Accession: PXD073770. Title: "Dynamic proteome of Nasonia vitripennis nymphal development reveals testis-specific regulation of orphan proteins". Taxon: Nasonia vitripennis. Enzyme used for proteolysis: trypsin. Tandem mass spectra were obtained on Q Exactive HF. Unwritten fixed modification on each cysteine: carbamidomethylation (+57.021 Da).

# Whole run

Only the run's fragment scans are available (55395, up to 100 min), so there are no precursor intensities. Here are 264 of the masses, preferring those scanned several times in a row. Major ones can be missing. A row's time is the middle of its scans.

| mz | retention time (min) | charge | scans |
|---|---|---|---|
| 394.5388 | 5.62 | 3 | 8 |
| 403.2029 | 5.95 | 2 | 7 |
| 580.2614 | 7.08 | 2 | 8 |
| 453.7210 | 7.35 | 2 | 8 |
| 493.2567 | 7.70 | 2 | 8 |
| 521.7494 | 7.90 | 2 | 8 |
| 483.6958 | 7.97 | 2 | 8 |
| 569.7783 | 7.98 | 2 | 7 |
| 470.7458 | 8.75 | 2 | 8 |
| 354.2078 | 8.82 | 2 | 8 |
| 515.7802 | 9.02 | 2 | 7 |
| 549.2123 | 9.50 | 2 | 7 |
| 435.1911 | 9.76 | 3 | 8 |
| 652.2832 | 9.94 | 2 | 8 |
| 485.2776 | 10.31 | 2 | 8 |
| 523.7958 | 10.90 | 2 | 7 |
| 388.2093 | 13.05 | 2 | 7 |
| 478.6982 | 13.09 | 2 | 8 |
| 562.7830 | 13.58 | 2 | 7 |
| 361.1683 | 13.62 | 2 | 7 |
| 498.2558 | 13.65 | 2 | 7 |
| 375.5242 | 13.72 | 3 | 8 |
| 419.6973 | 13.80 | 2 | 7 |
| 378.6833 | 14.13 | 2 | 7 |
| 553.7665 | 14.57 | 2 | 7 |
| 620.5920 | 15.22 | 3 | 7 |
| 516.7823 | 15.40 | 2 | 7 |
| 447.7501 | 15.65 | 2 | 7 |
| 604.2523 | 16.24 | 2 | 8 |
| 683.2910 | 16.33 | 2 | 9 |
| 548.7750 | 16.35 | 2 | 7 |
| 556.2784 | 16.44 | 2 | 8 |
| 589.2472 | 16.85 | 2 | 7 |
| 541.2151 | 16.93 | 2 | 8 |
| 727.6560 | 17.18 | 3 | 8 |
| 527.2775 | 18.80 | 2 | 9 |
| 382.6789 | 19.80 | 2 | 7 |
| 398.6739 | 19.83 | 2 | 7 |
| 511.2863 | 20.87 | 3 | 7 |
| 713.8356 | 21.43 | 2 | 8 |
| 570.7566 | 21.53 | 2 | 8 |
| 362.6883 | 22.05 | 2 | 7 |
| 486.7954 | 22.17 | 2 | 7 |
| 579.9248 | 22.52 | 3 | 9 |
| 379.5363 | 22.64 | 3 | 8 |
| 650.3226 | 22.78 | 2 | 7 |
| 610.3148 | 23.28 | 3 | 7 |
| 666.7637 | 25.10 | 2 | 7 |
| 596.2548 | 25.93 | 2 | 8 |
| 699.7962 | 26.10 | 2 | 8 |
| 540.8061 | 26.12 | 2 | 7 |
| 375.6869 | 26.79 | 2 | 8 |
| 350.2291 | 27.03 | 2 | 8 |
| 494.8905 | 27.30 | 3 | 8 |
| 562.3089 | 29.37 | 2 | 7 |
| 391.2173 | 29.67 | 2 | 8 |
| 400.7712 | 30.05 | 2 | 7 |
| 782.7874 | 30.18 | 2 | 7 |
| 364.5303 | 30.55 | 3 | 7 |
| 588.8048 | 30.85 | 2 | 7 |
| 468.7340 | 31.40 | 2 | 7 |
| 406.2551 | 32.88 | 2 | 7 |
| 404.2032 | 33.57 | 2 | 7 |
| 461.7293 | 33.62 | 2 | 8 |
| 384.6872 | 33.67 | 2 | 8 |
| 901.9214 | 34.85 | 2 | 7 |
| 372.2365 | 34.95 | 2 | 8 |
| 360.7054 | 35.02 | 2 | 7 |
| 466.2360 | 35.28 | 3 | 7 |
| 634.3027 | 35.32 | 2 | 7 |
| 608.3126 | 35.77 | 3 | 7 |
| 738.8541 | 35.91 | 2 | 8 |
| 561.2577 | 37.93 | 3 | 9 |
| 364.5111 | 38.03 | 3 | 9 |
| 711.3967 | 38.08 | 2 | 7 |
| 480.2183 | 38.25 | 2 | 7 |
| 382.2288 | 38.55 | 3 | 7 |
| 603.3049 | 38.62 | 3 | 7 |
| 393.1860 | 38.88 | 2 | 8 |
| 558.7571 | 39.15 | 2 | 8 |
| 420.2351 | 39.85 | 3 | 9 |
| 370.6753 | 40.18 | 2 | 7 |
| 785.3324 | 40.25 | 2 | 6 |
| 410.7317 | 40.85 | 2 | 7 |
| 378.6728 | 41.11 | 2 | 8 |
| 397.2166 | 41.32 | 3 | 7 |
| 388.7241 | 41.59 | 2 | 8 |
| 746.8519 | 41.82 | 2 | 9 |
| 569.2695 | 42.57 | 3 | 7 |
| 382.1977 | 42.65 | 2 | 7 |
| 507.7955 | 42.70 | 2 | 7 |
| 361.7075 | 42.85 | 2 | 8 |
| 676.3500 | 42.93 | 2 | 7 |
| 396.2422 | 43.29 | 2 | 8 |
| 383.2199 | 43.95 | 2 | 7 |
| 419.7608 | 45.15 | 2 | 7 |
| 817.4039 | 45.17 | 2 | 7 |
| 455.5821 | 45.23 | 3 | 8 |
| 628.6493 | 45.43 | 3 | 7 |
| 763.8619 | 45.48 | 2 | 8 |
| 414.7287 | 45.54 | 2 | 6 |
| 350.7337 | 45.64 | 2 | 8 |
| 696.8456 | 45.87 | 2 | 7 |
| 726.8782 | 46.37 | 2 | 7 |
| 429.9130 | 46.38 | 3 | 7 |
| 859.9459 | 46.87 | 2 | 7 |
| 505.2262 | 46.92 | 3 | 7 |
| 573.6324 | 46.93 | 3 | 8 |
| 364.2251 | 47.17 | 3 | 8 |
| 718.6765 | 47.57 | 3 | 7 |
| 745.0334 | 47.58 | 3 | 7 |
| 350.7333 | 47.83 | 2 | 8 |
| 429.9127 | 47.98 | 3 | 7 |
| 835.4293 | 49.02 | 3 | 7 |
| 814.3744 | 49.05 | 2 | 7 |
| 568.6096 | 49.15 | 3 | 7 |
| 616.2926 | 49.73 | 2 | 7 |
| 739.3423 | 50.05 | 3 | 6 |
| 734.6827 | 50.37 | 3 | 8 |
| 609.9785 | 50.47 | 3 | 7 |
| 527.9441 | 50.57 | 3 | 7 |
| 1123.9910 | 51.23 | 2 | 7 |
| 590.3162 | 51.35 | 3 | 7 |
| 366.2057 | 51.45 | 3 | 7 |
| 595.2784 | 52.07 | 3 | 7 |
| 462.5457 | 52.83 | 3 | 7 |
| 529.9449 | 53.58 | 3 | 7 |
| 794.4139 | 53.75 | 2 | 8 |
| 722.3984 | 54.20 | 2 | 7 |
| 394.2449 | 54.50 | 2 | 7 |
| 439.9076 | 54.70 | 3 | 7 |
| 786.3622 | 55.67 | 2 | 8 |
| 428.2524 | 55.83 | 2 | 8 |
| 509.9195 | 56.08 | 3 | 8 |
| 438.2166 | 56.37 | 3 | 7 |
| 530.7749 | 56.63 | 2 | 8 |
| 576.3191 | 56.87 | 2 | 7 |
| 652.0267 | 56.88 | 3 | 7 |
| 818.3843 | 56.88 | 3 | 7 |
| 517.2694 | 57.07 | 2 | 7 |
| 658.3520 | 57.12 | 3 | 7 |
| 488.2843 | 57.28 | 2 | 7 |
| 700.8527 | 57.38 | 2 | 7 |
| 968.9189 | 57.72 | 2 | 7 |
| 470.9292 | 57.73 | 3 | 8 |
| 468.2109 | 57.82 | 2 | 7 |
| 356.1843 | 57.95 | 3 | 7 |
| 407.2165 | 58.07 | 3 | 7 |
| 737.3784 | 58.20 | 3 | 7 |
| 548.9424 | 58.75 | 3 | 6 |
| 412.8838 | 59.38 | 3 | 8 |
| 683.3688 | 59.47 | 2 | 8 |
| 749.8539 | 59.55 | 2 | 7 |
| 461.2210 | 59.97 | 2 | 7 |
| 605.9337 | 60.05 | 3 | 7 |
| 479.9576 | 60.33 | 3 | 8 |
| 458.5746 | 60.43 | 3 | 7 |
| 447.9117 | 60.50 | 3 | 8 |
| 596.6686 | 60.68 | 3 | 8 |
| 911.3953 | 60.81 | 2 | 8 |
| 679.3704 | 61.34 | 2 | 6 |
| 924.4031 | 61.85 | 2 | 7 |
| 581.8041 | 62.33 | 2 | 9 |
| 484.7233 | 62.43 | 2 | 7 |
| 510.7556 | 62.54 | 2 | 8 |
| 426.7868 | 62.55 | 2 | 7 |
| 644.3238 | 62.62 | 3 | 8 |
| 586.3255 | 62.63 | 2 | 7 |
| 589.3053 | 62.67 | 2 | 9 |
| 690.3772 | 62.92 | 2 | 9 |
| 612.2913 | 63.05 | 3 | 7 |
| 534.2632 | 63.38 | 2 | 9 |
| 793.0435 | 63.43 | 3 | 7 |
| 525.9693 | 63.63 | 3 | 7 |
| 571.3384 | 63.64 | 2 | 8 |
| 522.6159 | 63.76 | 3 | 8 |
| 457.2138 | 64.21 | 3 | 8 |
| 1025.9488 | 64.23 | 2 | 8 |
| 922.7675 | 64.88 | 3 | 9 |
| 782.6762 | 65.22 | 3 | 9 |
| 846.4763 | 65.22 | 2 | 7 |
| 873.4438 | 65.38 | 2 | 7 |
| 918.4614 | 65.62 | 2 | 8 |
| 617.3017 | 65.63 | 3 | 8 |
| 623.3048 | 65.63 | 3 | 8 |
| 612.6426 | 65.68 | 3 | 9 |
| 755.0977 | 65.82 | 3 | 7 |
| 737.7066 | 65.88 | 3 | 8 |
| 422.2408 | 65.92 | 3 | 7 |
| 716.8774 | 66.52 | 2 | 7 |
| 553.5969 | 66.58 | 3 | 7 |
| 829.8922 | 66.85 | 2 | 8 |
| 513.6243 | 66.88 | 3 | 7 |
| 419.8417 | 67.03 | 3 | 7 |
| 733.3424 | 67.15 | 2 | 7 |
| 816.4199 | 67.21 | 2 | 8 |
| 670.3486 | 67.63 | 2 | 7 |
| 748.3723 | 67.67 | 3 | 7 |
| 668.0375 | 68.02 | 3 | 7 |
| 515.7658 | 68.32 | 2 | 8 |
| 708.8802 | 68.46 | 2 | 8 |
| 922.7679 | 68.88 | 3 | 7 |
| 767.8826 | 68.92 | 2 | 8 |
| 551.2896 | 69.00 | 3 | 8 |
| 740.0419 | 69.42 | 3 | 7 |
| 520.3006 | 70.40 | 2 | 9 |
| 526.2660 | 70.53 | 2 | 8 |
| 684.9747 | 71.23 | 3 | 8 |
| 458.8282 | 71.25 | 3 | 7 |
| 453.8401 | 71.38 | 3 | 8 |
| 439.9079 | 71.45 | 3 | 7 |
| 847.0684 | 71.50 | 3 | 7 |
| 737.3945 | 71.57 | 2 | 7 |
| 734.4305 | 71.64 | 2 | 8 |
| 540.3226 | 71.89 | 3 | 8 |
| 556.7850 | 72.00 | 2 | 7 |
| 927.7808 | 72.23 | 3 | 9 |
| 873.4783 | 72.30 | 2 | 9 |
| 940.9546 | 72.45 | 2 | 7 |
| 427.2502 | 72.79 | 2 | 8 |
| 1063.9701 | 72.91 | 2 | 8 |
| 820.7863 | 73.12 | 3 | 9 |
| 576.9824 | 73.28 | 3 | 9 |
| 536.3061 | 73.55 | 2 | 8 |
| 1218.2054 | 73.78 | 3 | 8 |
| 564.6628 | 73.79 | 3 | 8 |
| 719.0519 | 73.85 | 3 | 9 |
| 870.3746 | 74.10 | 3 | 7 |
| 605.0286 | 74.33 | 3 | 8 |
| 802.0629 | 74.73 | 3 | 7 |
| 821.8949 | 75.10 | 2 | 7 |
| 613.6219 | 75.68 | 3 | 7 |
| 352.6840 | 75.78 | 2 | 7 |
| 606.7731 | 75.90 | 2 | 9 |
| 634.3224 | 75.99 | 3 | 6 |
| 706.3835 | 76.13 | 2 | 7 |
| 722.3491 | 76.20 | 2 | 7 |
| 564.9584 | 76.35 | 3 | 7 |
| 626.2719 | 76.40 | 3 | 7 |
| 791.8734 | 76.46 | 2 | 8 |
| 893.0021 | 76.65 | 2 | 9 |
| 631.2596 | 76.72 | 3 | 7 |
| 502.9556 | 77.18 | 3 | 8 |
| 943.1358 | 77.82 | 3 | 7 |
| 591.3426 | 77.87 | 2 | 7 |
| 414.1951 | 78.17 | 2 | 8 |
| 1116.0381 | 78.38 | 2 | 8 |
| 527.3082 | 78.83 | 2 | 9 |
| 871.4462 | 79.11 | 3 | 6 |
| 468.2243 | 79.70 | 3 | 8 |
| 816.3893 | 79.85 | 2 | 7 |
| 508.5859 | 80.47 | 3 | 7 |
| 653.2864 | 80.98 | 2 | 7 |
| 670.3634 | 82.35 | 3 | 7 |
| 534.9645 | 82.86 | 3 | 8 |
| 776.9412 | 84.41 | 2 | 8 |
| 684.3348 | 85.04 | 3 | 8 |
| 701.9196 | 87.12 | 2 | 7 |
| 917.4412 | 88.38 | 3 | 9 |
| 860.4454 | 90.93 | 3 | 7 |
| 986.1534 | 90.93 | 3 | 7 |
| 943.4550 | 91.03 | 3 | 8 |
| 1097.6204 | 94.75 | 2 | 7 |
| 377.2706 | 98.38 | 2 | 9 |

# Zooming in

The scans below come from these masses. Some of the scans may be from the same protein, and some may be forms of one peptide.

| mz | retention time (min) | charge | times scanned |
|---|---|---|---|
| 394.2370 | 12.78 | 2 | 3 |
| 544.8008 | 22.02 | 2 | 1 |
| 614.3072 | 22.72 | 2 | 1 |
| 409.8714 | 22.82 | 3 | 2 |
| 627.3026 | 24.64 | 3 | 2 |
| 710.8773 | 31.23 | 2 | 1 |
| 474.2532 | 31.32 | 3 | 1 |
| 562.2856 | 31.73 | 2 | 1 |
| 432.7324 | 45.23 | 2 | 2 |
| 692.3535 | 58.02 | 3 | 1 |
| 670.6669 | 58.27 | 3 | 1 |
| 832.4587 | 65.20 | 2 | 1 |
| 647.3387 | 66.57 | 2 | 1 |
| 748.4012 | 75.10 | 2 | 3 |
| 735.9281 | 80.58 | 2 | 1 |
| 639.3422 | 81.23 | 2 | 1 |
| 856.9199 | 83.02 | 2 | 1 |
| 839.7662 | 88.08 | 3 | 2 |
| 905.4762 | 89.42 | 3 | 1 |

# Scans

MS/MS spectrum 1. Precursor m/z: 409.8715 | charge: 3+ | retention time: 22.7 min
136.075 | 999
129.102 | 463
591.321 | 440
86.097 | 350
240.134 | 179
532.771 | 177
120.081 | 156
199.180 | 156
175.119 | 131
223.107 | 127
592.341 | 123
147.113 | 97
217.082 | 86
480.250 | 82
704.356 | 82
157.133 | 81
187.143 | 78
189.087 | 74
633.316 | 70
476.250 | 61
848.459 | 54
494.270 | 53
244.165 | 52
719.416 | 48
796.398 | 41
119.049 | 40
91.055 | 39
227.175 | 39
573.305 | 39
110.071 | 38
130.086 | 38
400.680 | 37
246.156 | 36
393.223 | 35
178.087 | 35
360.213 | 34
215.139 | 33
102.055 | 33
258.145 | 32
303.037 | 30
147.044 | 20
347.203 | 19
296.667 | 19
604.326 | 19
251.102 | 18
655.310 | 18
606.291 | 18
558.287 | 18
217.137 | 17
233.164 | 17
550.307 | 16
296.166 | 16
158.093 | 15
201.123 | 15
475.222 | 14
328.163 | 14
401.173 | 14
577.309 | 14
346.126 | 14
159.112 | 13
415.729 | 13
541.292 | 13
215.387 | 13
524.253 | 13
Peak assignments: 102.055 is immonium E; 120.081 is immonium F; 136.075 is immonium Y; 158.093 is y1-NH3; 175.119 is y1; 189.087 is internal SE-CO; 217.082 is internal SE; 223.107 is a2; 240.134 is internal EK-H2O; 246.156 is y2; 251.102 is b2; 258.145 is internal EK; 296.166 is y5^2; 346.126 is internal SEE; 360.213 is y6^2; 393.223 is y3; 415.729 is y7-H2O^2; 480.250 is y8-H2O^2; 494.270 is y4; 524.253 is y9-NH3^2; 532.771 is y9^2; 591.321 is y5; 719.416 is y6; 848.459 is y7
First choice: YSEEKPTFAR, 99%
Protein: Mitochondrial 2-oxoglutarate/malate carrier protein (100121678, A0A7M7G6N0)

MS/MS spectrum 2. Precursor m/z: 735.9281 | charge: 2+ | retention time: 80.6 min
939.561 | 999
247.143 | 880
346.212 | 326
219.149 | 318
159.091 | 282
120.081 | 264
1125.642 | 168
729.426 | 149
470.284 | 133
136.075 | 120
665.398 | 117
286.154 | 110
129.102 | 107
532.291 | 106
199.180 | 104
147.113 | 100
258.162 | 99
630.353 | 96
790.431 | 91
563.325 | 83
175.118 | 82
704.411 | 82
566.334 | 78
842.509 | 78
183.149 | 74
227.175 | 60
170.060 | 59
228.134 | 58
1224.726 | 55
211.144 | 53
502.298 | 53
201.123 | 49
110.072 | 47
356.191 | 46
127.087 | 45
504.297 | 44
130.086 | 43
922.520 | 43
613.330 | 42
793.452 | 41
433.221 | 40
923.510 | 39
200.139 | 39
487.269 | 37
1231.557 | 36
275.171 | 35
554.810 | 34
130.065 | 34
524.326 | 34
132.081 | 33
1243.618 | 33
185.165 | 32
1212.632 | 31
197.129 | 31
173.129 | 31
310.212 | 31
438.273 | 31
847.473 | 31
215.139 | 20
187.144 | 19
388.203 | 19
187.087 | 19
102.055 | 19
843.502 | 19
Peak assignments: 120.081 is immonium F; 129.102 is y1-H2O; 130.086 is y1-NH3; 147.113 is y1; 159.091 is immonium W; 183.149 is internal PI-CO; 200.139 is internal VQ-CO; 211.144 is internal PI; 219.149 is a2; 228.134 is internal VQ; 247.143 is b2; 258.162 is internal VW-CO; 275.171 is y2; 286.154 is internal VW; 310.212 is internal PIV; 346.212 is b3; 356.191 is internal VQQ; 433.221 is internal FVW; 438.273 is internal PIVQ; 470.284 is y8^2; 502.298 is y4; 504.297 is a4; 532.291 is b4; 554.810 is y9-NH3^2; 563.325 is y9^2; 613.330 is y5-NH3; 630.353 is y5; 665.398 is internal PIVQQV; 729.426 is y6; 842.509 is y7; 939.561 is y8; 1125.642 is y9
First choice: VFVWPIVQQVQK, 99%
Protein: Band 7 domain-containing protein (100122585, A0A7M7IVR6)

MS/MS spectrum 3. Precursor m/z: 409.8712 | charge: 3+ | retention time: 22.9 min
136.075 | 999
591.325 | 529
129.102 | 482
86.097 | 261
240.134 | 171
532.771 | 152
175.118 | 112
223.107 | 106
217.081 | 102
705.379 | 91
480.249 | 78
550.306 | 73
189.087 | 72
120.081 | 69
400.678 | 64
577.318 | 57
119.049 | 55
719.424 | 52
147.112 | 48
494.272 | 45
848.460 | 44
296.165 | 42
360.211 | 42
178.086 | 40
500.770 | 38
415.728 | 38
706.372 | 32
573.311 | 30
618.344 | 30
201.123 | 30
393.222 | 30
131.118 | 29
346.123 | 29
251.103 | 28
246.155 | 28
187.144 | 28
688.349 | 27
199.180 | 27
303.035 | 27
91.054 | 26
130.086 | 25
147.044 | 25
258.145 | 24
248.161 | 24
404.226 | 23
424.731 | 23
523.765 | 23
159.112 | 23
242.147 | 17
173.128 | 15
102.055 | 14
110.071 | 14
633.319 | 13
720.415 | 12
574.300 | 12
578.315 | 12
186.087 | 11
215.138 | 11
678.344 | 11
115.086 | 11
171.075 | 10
The same precursor as scan 1 and at about the same time. Shared peaks include that scan's y3, y4, y5, y5^2, y6, y6^2, y7 and y9^2.
Peak assignments: 102.055 is immonium E; 120.081 is immonium F; 136.075 is immonium Y; 175.118 is y1; 189.087 is internal SE-CO; 217.081 is internal SE; 223.107 is a2; 240.134 is internal EK-H2O; 246.155 is y2; 251.103 is b2; 258.145 is internal EK; 296.165 is y5^2; 346.123 is internal SEE; 360.211 is y6^2; 393.222 is y3; 415.728 is y7-H2O^2; 424.731 is y7^2; 480.249 is y8-H2O^2; 494.272 is y4; 523.765 is y9-H2O^2; 532.771 is y9^2; 573.311 is y5-H2O; 574.300 is y5-NH3; 591.325 is y5; 719.424 is y6; 848.460 is y7
First choice: YSEEKPTFAR, 99%
Protein: Mitochondrial 2-oxoglutarate/malate carrier protein (100121678, A0A7M7G6N0)

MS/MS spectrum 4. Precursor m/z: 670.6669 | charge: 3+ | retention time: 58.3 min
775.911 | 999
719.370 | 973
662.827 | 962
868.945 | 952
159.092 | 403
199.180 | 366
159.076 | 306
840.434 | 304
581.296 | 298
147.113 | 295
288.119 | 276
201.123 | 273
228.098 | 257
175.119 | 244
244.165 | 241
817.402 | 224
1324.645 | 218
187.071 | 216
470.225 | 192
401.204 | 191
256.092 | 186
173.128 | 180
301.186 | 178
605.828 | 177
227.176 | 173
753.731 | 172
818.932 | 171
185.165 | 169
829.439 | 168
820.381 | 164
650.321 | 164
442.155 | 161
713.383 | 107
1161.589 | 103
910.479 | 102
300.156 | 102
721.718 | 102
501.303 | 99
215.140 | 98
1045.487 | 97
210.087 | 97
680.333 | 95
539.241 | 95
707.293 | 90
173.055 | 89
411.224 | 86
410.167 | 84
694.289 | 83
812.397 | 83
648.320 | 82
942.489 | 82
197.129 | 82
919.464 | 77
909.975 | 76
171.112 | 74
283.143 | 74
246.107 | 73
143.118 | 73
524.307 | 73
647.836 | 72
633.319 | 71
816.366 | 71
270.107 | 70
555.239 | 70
Peak assignments: 147.113 is y1; 159.076 is internal GT; 173.055 is b2; 173.128 is internal VT-CO; 187.071 is internal GE; 199.180 is internal LI-CO; 201.123 is internal VT; 227.176 is internal LI; 244.165 is y2; 246.107 is a3; 256.092 is b3-H2O; 270.107 is internal TGE-H2O; 288.119 is internal TGE; 300.156 is y6-NH3^2; 301.186 is y3; 401.204 is internal TGEL; 442.155 is b5-H2O; 470.225 is internal PDVTG; 501.303 is y5; 555.239 is b6-H2O; 581.296 is y10^2; 662.827 is y11^2; 713.383 is y7; 719.370 is y12^2; 775.911 is y13^2; 840.434 is y14^2; 868.945 is y15^2; 919.464 is y16^2; 1161.589 is y10; 1324.645 is y11
First choice: DGTGELIYYERPDVTGPK, 99%
Protein: CYTH domain-containing protein (100113687, A0A7M7G1D1)

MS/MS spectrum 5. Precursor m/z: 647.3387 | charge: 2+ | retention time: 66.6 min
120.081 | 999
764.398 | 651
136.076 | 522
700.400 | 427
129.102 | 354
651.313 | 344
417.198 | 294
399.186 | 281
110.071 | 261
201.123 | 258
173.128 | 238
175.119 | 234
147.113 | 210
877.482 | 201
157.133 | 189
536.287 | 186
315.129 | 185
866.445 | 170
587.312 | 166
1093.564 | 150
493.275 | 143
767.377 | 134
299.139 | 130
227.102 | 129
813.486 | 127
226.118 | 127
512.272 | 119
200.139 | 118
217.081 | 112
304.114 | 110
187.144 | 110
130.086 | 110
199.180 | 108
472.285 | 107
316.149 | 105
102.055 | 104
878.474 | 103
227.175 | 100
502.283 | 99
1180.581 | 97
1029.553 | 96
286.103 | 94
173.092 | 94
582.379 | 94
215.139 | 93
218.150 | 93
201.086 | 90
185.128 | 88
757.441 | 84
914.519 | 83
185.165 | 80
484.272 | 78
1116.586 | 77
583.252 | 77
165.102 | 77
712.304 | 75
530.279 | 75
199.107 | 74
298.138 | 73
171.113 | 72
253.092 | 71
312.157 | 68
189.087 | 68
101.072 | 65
Peak assignments: 173.128 is a2; 175.119 is y1; 201.123 is b2; 286.103 is internal SDT-H2O; 298.138 is b3-H2O; 304.114 is internal SDT; 316.149 is b3; 399.186 is b4-H2O; 417.198 is b4; 472.285 is y4-CH4SO; 502.283 is a5; 512.272 is b5-H2O; 530.279 is b5; 536.287 is y4; 587.312 is y5-CH4SO; 651.313 is y5; 700.400 is y6-CH4SO; 764.398 is y6; 813.486 is y7-CH4SO; 877.482 is y7; 1029.553 is y9-CH4SO; 1093.564 is y9; 1116.586 is y10-CH4SO; 1180.581 is y10
First choice: LSDTIIDTLM[+15.9949]R, 99%
Protein: Programmed cell death protein 6 (100118174, A0A7M7Q6B5)
Probably co-isolated: AENIVLAFCEK (2+), giving 147.113 is y1; 201.086 is b2; 315.129 is b3; 583.252 is y4; 767.377 is y6; 866.445 is y7

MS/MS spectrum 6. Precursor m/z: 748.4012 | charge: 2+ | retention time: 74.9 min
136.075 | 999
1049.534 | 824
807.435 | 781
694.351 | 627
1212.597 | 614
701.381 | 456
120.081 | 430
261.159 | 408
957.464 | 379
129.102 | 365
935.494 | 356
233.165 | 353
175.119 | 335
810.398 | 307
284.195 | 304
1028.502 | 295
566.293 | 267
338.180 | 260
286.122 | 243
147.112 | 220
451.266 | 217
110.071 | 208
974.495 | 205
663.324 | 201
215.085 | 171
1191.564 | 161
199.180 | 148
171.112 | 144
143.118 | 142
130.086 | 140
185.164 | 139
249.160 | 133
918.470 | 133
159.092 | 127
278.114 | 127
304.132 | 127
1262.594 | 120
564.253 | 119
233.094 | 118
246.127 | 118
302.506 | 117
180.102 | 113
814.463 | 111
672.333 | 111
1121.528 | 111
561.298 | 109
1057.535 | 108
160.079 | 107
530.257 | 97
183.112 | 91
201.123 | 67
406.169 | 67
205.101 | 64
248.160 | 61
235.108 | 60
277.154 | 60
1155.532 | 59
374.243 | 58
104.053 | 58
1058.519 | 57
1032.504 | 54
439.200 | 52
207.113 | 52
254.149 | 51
Peak assignments: 136.075 is immonium Y; 143.118 is a2; 171.112 is b2; 175.119 is y1; 249.160 is internal IY-CO; 277.154 is internal IY; 278.114 is internal YN; 284.195 is b3; 338.180 is y2; 406.169 is internal YNQ; 451.266 is y3; 561.298 is b5; 566.293 is y4; 672.333 is b6-NH3; 694.351 is y5; 807.435 is y6; 918.470 is y7-NH3; 935.494 is y7; 1028.502 is b9-NH3; 1032.504 is y8-NH3; 1049.534 is y8; 1212.597 is y9
First choice: LGIYNQLQDIYR, 99%
Protein: Mitochondrial 2-oxoglutarate/malate carrier protein (100121678, A0A7M7G6N0)

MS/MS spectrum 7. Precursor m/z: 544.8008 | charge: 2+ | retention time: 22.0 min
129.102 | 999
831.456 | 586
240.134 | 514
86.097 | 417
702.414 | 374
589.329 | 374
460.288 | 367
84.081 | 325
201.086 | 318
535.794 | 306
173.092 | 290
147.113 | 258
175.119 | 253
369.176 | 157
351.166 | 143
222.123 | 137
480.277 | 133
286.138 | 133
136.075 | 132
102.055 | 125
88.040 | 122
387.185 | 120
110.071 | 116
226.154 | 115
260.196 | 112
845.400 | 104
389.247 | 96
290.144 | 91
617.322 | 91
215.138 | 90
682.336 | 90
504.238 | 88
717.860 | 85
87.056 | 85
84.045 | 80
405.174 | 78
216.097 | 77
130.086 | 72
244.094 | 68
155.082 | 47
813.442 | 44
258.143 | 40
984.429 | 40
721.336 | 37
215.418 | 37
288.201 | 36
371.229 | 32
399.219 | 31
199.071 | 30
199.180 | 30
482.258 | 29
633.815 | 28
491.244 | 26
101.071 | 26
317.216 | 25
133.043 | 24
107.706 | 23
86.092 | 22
Peak assignments: 84.045 is immonium E-H2O; 84.081 is immonium K-NH3; 86.097 is immonium L/I; 102.055 is a1; 155.082 is internal AT-H2O; 173.092 is internal AT; 175.119 is y1; 201.086 is internal EA; 215.138 is internal TI; 240.134 is b2-H2O; 258.143 is b2; 288.201 is y2; 369.176 is b3-H2O; 371.229 is internal KEL; 387.185 is b3; 389.247 is y3; 460.288 is y4; 480.277 is y8^2; 482.258 is b4-H2O; 535.794 is precursor-H2O^2; 589.329 is y5; 682.336 is b6-H2O; 702.414 is y6; 813.442 is y7-H2O; 831.456 is y7
First choice: EKELEATIR, 99%
Protein: Band 7 domain-containing protein (100122585, A0A7M7IVR6)

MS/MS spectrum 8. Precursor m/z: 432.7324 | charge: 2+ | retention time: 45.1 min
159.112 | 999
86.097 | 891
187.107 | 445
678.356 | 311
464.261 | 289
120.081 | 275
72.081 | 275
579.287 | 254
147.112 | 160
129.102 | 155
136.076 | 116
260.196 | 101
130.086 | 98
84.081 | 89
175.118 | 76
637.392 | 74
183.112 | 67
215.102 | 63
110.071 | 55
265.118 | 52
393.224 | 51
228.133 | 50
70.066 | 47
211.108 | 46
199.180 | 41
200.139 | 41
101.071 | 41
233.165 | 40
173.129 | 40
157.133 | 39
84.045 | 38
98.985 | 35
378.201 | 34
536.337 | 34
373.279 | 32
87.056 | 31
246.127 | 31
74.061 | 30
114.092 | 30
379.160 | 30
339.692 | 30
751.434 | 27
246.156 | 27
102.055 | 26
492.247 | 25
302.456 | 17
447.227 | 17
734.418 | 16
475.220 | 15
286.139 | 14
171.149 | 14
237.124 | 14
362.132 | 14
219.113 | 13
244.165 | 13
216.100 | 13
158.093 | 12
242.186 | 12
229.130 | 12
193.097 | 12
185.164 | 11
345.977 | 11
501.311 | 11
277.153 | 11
Peak assignments: 72.081 is immonium V; 120.081 is immonium F; 158.093 is y1-NH3; 159.112 is a2; 175.118 is y1; 187.107 is b2; 215.102 is internal VD; 219.113 is internal AF; 229.130 is y2-NH3; 246.156 is y2; 286.139 is internal VDA; 393.224 is y3; 464.261 is y4; 579.287 is y5; 678.356 is y6
First choice: SVVDAFAR, 99%
Protein: Mitochondrial 2-oxoglutarate/malate carrier protein (100121678, A0A7M7G6N0)
Probably co-isolated: LNTYILK (2+), giving 147.112 is y1; 228.133 is b2; 260.196 is y2; 373.279 is y3; 492.247 is b4; 637.392 is y5; 751.434 is y6

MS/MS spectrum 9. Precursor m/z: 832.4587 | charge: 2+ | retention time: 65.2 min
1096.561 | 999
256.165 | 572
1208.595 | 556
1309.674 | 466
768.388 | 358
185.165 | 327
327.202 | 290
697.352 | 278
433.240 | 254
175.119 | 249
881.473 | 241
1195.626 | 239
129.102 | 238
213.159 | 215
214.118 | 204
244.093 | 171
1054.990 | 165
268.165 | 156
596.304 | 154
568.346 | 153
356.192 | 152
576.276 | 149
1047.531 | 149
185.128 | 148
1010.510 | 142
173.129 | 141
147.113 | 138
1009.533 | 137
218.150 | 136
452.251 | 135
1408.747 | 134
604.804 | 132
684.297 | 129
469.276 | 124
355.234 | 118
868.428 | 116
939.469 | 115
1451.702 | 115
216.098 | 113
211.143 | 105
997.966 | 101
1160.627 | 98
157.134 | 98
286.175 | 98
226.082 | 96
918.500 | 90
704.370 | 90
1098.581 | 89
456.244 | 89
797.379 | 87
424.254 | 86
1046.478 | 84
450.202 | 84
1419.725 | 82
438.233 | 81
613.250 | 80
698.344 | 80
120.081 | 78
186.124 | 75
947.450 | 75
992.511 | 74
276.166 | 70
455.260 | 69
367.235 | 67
Peak assignments: 129.102 is y1-H2O; 147.113 is y1; 185.165 is internal IV-CO; 186.124 is internal VN-CO; 213.159 is internal IV; 214.118 is internal VN; 216.098 is internal SQ; 218.150 is y2; 256.165 is b3; 327.202 is internal IVN; 355.234 is b4; 433.240 is y4; 450.202 is internal YSQA; 452.251 is b5-NH3; 469.276 is b5; 568.346 is b6; 596.304 is y5; 697.352 is y6; 768.388 is y7; 881.473 is y8; 992.511 is y9-NH3; 1009.533 is y9; 1096.561 is y10; 1195.626 is y11; 1309.674 is y12; 1408.747 is y13
First choice: AAIVNVSQLATYSQAK, 99%
Protein: Mitochondrial 2-oxoglutarate/malate carrier protein (100121678, A0A7M7G6N0)
Probably co-isolated: IATVNTEDETCVLETLKGNETR (3+), giving 175.119 is y1; 185.128 is b2; 276.166 is y2; 286.175 is b3; 576.276 is y5; 704.370 is y6; 918.500 is y8; 1160.627 is y10; 1419.725 is y12

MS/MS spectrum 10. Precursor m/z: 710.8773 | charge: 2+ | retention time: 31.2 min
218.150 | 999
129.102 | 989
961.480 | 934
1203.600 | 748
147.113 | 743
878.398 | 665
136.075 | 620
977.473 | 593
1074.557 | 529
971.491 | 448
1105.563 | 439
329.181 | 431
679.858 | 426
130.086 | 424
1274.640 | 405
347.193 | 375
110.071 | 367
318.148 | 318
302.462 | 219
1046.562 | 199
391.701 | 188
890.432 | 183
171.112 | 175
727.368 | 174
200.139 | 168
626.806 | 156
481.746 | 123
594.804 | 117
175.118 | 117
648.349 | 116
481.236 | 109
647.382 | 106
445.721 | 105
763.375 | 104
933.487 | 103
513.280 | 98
Peak assignments: 129.102 is y1-H2O; 130.086 is y1-NH3; 136.075 is immonium Y; 147.113 is y1; 200.139 is y2-H2O; 218.150 is y2; 329.181 is y3-H2O; 347.193 is y3; 445.721 is b8^2; 481.236 is b9^2; 727.368 is b7; 890.432 is b8; 961.480 is b9; 1046.562 is a10; 1074.557 is b10; 1203.600 is b11; 1274.640 is b12
First choice: IRGEAEAYAIEAK, 99%
Protein: Band 7 domain-containing protein (100122585, A0A7M7IVR6)
Probably co-isolated: AVM[+15.9949]KVDDIVCTR (2+), giving 171.112 is b2; 175.118 is y1; 318.148 is b3; 648.349 is y5; 763.375 is y6; 878.398 is y7; 977.473 is y8; 1105.563 is y9

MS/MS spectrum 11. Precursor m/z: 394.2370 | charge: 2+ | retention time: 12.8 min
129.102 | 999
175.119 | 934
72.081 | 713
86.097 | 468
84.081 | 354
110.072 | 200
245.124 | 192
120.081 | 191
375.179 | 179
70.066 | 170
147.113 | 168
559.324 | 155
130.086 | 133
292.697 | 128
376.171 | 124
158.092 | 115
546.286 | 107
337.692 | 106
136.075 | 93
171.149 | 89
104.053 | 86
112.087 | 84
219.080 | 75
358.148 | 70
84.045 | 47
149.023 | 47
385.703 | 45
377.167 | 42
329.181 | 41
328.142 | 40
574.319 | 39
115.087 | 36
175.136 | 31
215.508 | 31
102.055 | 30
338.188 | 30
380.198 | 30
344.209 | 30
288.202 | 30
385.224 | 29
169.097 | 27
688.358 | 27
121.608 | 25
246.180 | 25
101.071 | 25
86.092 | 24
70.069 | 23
Peak assignments: -
First choice: no peptide assigned

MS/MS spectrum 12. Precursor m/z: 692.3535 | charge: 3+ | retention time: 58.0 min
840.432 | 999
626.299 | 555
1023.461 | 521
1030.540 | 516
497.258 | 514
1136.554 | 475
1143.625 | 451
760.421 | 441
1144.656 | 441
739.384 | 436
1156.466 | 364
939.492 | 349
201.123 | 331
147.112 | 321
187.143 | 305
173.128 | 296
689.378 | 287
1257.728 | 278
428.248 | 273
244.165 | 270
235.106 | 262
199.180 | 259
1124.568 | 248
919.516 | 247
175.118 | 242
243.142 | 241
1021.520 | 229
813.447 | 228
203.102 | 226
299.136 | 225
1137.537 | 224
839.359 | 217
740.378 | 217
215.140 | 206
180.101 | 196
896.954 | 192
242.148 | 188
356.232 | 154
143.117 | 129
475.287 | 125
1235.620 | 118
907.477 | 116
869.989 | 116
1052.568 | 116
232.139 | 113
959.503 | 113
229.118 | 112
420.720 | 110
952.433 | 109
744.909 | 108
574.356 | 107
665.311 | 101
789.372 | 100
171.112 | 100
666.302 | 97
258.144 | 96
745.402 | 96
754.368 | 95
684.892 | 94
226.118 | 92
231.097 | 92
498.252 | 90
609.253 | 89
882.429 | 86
Peak assignments: 175.118 is y1; 203.102 is a2; 231.097 is b2; 420.720 is y7^2; 497.258 is y4; 626.299 is y5; 739.384 is y6; 839.359 is b7; 840.432 is y7; 939.492 is y8; 952.433 is b8; 1023.461 is b9; 1052.568 is y9; 1136.554 is b10; 1235.620 is b11
First choice: TEDEIHNIALVTLEGHQR, 99%
Protein: Band 7 domain-containing protein (100122585, A0A7M7IVR6)

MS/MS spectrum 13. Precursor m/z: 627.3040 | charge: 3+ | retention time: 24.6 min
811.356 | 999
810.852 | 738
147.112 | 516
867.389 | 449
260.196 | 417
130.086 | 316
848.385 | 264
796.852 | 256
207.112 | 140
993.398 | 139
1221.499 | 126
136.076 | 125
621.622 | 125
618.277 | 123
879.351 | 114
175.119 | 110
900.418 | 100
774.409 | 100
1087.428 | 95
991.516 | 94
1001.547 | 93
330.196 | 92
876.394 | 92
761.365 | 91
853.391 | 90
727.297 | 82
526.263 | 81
Peak assignments: 130.086 is y1-NH3; 147.112 is y1; 207.112 is a2; 260.196 is y2; 330.196 is y5^2; 621.622 is precursor-NH3^3; 774.409 is y6; 810.852 is b14^2; 811.356 is b14^2+i; 867.389 is b15^2; 879.351 is b8; 993.398 is b9; 1001.547 is y8; 1221.499 is b11
First choice: SFDRDNSGNIDRNELK, 90%
Protein: Programmed cell death protein 6 (100118174, A0A7M7Q6B5)

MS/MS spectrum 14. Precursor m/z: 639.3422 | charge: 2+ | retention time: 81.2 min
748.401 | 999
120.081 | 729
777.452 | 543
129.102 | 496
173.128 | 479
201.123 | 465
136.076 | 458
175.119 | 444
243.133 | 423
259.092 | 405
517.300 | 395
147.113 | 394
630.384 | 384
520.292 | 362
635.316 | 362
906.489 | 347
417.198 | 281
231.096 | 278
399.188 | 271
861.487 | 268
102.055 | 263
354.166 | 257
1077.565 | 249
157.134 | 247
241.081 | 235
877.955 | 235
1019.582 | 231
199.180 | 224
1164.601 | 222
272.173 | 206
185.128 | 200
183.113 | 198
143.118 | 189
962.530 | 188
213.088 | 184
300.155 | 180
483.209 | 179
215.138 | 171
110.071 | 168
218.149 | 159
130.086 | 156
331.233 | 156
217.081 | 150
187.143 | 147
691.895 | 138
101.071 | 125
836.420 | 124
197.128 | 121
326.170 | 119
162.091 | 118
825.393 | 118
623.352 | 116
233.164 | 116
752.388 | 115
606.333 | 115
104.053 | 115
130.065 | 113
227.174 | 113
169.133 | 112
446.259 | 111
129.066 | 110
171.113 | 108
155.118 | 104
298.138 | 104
Relative to scan 5, this peptide measures about 15.99 Da lighter. The peaks in common include scan 5's b2, b4 and y1. Moved by the same mass: scan 5's y4 to 520.292, y5 to 635.316, y6 to 748.401, y7 to 861.487, y9 to 1077.565.
Peak assignments: 104.053 is immonium M; 173.128 is a2; 175.119 is y1; 183.113 is b2-H2O; 201.123 is b2; 298.138 is b3-H2O; 399.188 is b4-H2O; 417.198 is b4; 520.292 is y4; 635.316 is y5; 748.401 is y6; 861.487 is y7; 962.530 is y8; 1077.565 is y9; 1164.601 is y10
First choice: LSDTIIDTLMR, 99%
Protein: Programmed cell death protein 6 (100118174, A0A7M7Q6B5)

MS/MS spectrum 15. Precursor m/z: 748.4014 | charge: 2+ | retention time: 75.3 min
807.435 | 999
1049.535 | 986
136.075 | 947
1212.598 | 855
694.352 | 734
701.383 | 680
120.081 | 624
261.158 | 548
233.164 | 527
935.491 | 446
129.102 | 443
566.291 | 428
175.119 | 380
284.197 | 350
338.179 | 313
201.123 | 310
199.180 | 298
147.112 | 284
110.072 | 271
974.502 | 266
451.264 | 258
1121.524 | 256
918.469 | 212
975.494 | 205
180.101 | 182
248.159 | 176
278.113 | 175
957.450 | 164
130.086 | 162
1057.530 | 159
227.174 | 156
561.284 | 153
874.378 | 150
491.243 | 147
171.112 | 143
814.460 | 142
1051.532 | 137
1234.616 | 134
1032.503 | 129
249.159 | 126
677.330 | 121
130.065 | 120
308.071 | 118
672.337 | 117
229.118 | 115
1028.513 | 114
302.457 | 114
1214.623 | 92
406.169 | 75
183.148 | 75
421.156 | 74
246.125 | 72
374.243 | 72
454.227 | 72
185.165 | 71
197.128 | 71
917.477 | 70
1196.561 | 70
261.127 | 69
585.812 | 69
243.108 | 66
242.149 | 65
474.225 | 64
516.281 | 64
Same precursor as scan 6 and at about the same time. The peaks in common include that scan's y2, y3, y4, y5, y6, y7, y8 and y9.
Peak assignments: 136.075 is immonium Y; 171.112 is b2; 175.119 is y1; 201.123 is internal DI-CO; 229.118 is internal DI; 242.149 is internal QL; 243.108 is internal NQ; 278.113 is internal YN; 284.197 is b3; 338.179 is y2; 406.169 is internal YNQ; 451.264 is y3; 566.291 is y4; 672.337 is b6-NH3; 677.330 is y5-NH3; 694.352 is y5; 807.435 is y6; 917.477 is y7-H2O; 918.469 is y7-NH3; 935.491 is y7; 1028.513 is b9-NH3; 1032.503 is y8-NH3; 1049.535 is y8; 1212.598 is y9
First choice: LGIYNQLQDIYR, 99%
Protein: Mitochondrial 2-oxoglutarate/malate carrier protein (100121678, A0A7M7G6N0)

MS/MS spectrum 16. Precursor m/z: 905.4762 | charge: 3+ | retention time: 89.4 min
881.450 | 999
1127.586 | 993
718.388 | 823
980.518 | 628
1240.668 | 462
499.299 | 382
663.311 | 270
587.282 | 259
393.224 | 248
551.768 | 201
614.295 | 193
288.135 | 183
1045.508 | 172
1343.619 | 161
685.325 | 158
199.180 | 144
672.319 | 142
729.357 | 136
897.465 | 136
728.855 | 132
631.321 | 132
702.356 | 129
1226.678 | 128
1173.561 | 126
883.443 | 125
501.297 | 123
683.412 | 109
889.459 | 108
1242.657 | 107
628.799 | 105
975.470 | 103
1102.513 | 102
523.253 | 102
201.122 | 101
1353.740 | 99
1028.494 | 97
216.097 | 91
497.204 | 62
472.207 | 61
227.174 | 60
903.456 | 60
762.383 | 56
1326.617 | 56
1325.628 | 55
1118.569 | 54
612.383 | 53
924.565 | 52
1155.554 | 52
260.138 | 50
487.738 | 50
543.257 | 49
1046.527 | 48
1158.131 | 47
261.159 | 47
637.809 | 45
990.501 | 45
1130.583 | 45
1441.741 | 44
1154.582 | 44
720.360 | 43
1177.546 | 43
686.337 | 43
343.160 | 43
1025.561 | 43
Peak assignments: 199.180 is internal LL-CO; 201.122 is internal SL; 216.097 is internal ASG; 227.174 is internal LL; 261.159 is internal LF; 393.224 is y3; 614.295 is b6-NH3; 631.321 is b6; 685.325 is b7-NH3; 702.356 is b7; 718.388 is y6; 881.450 is y7; 980.518 is y8; 1045.508 is b12; 1127.586 is y9; 1155.554 is b14-H2O; 1173.561 is b14; 1240.668 is y10; 1343.619 is b16-H2O
First choice: QFAGNLASGGAAGATSLLFVYPLDFAR, 90%
Protein: Band 7 domain-containing protein (100122585, A0A7M7IVR6)

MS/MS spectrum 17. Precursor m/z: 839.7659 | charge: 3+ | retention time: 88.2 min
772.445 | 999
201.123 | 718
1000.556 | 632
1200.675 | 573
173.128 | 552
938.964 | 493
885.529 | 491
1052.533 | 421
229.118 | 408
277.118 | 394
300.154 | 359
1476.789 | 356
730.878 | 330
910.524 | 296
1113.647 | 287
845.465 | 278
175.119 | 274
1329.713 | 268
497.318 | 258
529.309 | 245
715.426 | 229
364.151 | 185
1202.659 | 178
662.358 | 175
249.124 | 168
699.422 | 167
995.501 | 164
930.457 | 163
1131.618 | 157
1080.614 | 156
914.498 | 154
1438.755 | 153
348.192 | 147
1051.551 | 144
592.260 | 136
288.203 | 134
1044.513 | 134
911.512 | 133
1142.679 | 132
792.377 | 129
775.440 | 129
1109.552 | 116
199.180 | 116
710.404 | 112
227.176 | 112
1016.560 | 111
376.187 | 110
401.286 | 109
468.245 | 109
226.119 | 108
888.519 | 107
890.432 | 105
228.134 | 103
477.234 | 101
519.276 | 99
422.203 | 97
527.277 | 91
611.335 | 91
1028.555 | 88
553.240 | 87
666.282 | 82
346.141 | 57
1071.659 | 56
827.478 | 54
Peak assignments: 201.123 is a2; 229.118 is b2; 348.192 is a3; 376.187 is b3; 611.335 is y5; 662.358 is y12-H2O^2; 710.404 is y6; 910.524 is y8; 1080.614 is y10
First choice: EVFEVASSDLVNM[+15.9949]GITVVSYTLK, 90%
Protein: Band 7 domain-containing protein (100122585, A0A7M7IVR6)

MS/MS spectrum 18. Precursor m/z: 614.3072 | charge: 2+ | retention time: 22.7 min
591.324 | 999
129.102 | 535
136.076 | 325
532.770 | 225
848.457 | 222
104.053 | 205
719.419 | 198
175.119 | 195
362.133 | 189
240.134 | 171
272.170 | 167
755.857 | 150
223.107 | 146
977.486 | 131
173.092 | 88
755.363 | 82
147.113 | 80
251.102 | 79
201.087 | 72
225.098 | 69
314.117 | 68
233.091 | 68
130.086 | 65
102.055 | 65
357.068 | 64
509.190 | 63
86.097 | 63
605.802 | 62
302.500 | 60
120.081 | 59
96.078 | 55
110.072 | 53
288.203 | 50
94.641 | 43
The same neutral mass as scan 1, at another charge and at about the same time. The peaks in common include scan 1's b2, y1, y5, y6, y7 and y9^2.
Peak assignments: 102.055 is immonium E; 120.081 is immonium F; 136.076 is immonium Y; 175.119 is y1; 223.107 is a2; 233.091 is b2-H2O; 251.102 is b2; 362.133 is b3-H2O; 509.190 is b4; 532.770 is y9^2; 591.324 is y5; 719.419 is y6; 848.457 is y7
First choice: YSEEKPTFAR, 90%
Protein: Mitochondrial 2-oxoglutarate/malate carrier protein (100121678, A0A7M7G6N0)

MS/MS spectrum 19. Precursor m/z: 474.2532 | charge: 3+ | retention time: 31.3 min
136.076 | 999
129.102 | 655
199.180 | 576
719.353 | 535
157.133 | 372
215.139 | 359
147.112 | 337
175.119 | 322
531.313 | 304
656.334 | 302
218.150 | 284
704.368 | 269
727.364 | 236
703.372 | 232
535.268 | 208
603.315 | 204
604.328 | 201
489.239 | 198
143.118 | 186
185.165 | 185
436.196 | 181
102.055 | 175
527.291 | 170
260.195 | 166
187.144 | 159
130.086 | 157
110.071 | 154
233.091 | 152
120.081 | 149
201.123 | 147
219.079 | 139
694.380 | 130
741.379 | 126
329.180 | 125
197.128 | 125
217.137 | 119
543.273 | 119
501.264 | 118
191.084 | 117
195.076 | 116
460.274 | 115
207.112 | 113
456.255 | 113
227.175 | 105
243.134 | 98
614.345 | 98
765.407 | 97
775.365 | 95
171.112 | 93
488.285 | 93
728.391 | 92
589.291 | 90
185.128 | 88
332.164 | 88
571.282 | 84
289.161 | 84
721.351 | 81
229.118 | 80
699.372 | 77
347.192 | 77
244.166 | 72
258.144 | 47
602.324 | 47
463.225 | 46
Same neutral mass as scan 10, in a different charge state and at about the same time. The peaks in common include scan 10's b7, y1, y2 and y3.
Peak assignments: 102.055 is immonium E; 129.102 is y1-H2O; 130.086 is y1-NH3; 136.076 is immonium Y; 147.112 is y1; 201.123 is y2-NH3; 218.150 is y2; 329.180 is y3-H2O; 347.192 is y3; 456.255 is b4; 460.274 is y4; 527.291 is b5; 531.313 is y5; 656.334 is b6; 694.380 is y6; 699.372 is a7; 727.364 is b7; 765.407 is y7
First choice: IRGEAEAYAIEAK, 99%
Protein: Band 7 domain-containing protein (100122585, A0A7M7IVR6)

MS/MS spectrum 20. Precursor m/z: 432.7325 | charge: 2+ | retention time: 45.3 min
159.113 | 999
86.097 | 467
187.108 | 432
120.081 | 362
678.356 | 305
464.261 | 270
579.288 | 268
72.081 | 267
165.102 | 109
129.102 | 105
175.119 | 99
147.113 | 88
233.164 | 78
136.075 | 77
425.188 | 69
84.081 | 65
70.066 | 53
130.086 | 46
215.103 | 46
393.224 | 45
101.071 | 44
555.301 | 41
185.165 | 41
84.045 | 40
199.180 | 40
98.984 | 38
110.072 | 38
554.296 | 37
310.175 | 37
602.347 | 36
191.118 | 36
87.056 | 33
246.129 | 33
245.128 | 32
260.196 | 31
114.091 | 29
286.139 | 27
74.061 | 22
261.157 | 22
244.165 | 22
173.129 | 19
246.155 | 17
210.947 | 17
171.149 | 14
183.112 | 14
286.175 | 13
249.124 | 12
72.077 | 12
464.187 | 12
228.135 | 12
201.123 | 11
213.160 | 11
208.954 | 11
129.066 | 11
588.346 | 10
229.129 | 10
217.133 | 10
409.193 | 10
The same precursor as scan 8 and at about the same time. The peaks in common include scan 8's b2, y1, y2, y3, y4, y5 and y6.
Peak assignments: 72.081 is immonium V; 120.081 is immonium F; 159.113 is a2; 175.119 is y1; 187.108 is b2; 215.103 is internal VD; 229.129 is y2-NH3; 246.155 is y2; 286.139 is internal VDA; 286.175 is b3; 393.224 is y3; 464.261 is y4; 579.288 is y5; 678.356 is y6
First choice: SVVDAFAR, 99%
Protein: Mitochondrial 2-oxoglutarate/malate carrier protein (100121678, A0A7M7G6N0)

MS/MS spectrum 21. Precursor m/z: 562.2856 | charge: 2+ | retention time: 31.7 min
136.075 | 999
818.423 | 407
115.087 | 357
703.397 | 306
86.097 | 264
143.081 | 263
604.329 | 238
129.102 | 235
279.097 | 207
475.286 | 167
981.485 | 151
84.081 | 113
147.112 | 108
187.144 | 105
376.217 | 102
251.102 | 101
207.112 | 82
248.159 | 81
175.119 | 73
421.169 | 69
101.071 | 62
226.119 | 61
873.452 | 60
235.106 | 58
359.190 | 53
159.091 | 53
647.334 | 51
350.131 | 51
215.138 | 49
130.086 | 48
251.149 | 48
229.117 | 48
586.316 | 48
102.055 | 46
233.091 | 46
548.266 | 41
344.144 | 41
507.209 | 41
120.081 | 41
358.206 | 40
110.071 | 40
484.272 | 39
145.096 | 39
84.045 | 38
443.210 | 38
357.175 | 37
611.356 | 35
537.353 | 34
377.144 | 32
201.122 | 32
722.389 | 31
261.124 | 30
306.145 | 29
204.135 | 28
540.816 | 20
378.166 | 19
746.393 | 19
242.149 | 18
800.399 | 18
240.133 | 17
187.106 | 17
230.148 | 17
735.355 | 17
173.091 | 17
Peak assignments: 84.045 is immonium E-H2O; 84.081 is immonium K-NH3; 101.071 is immonium Q; 102.055 is immonium E; 115.087 is a2; 129.102 is y1-H2O; 130.086 is y1-NH3; 136.075 is immonium Y; 143.081 is b2; 147.112 is y1; 201.122 is internal VE-CO; 207.112 is internal AY-CO; 229.117 is internal VE; 230.148 is y2-H2O; 235.106 is internal AY; 248.159 is y2; 251.102 is internal YD-CO; 279.097 is internal YD; 306.145 is b3; 344.144 is internal DVE; 350.131 is internal AYD; 357.175 is internal EVQ; 358.206 is y3-H2O; 359.190 is y3-NH3; 376.217 is y3; 378.166 is internal YDV; 421.169 is b4; 443.210 is internal DVEV; 475.286 is y4; 507.209 is internal YDVE; 586.316 is y5-H2O; 604.329 is y5; 703.397 is y6; 818.423 is y7; 981.485 is y8
First choice: AAYDVEVQTK, 99%
Protein: Band 7 domain-containing protein (100122585, A0A7M7IVR6)

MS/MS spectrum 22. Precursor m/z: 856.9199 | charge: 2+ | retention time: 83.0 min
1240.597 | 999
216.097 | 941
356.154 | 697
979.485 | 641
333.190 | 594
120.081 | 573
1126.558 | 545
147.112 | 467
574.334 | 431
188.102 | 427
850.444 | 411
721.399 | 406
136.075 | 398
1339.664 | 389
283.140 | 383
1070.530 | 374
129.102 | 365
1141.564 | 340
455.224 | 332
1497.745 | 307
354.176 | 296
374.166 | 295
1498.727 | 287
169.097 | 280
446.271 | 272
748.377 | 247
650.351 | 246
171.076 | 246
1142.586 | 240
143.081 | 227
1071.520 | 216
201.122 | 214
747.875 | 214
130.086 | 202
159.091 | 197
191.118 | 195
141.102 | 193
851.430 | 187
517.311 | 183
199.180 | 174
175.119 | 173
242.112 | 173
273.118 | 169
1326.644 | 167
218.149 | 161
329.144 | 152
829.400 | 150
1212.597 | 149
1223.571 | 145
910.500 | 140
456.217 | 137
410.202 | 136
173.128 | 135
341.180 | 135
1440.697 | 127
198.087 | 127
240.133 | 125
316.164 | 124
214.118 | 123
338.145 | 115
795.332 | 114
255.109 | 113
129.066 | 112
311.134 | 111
Peak assignments: 120.081 is immonium F; 129.066 is internal GA; 129.102 is y1-H2O; 130.086 is y1-NH3; 147.112 is y1; 159.091 is immonium W; 173.128 is internal TV-CO; 188.102 is a2; 198.087 is b2-H2O; 201.122 is internal TV; 214.118 is internal VN; 216.097 is b2; 255.109 is b3-H2O; 273.118 is b3; 316.164 is y2-NH3; 333.190 is y2; 356.154 is b4-H2O; 374.166 is b4; 446.271 is y3; 455.224 is b5-H2O; 517.311 is y4; 574.334 is y5; 721.399 is y6; 850.444 is y7; 979.485 is y8; 1126.558 is y9; 1223.571 is y10-NH3; 1240.597 is y10; 1339.664 is y11; 1497.745 is y13
First choice: NTGTVNFEEFGALWK, 99%
Protein: Programmed cell death protein 6 (100118174, A0A7M7Q6B5)

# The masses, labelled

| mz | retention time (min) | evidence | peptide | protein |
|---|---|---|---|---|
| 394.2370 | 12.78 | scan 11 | not assigned | - |
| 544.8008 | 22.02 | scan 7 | EKELEATIR | Band 7 domain-containing protein (A0A7M7IVR6) |
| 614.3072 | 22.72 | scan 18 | YSEEKPTFAR | Mitochondrial 2-oxoglutarate/malate carrier protein (A0A7M7G6N0) |
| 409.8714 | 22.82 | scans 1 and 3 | YSEEKPTFAR | Mitochondrial 2-oxoglutarate/malate carrier protein (A0A7M7G6N0) |
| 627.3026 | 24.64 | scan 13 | SFDRDNSGNIDRNELK | Programmed cell death protein 6 (A0A7M7Q6B5) |
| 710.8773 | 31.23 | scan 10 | IRGEAEAYAIEAK | Band 7 domain-containing protein (A0A7M7IVR6) |
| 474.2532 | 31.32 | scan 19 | IRGEAEAYAIEAK | Band 7 domain-containing protein (A0A7M7IVR6) |
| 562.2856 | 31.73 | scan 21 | AAYDVEVQTK | Band 7 domain-containing protein (A0A7M7IVR6) |
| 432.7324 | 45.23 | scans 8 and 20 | SVVDAFAR | Mitochondrial 2-oxoglutarate/malate carrier protein (A0A7M7G6N0) |
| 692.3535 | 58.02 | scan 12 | TEDEIHNIALVTLEGHQR | Band 7 domain-containing protein (A0A7M7IVR6) |
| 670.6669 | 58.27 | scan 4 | DGTGELIYYERPDVTGPK | CYTH domain-containing protein (A0A7M7G1D1) |
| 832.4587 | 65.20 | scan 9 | AAIVNVSQLATYSQAK | Mitochondrial 2-oxoglutarate/malate carrier protein (A0A7M7G6N0) |
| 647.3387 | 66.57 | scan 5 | LSDTIIDTLM[+15.9949]R | Programmed cell death protein 6 (A0A7M7Q6B5) |
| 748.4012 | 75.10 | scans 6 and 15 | LGIYNQLQDIYR | Mitochondrial 2-oxoglutarate/malate carrier protein (A0A7M7G6N0) |
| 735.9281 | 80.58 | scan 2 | VFVWPIVQQVQK | Band 7 domain-containing protein (A0A7M7IVR6) |
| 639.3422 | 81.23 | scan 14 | LSDTIIDTLMR | Programmed cell death protein 6 (A0A7M7Q6B5) |
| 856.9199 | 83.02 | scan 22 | NTGTVNFEEFGALWK | Programmed cell death protein 6 (A0A7M7Q6B5) |
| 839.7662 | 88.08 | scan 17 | EVFEVASSDLVNM[+15.9949]GITVVSYTLK | Band 7 domain-containing protein (A0A7M7IVR6) |
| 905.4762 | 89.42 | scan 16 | QFAGNLASGGAAGATSLLFVYPLDFAR | Band 7 domain-containing protein (A0A7M7IVR6) |

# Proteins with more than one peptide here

- Scans 1, 3, 6, 8, 9, 15, 18 and 20: 4 peptides of Mitochondrial 2-oxoglutarate/malate carrier protein (100121678, A0A7M7G6N0). These scans cover residues 92-103, 106-115, 157-164 and 185-200 of its 305 residues.
- Scans 2, 7, 10, 12, 16, 17, 19 and 21: 7 peptides of Band 7 domain-containing protein (100122585, A0A7M7IVR6). These scans cover residues 107-118, 170-187, 208-230, 299-308, 354-362, 396-408 and 512-538 of its 704 residues.
- Scans 5, 13, 14 and 22: 3 peptides of Programmed cell death protein 6 (100118174, A0A7M7Q6B5). These scans cover residues 61-75, 86-101 and 111-121 of its 177 residues.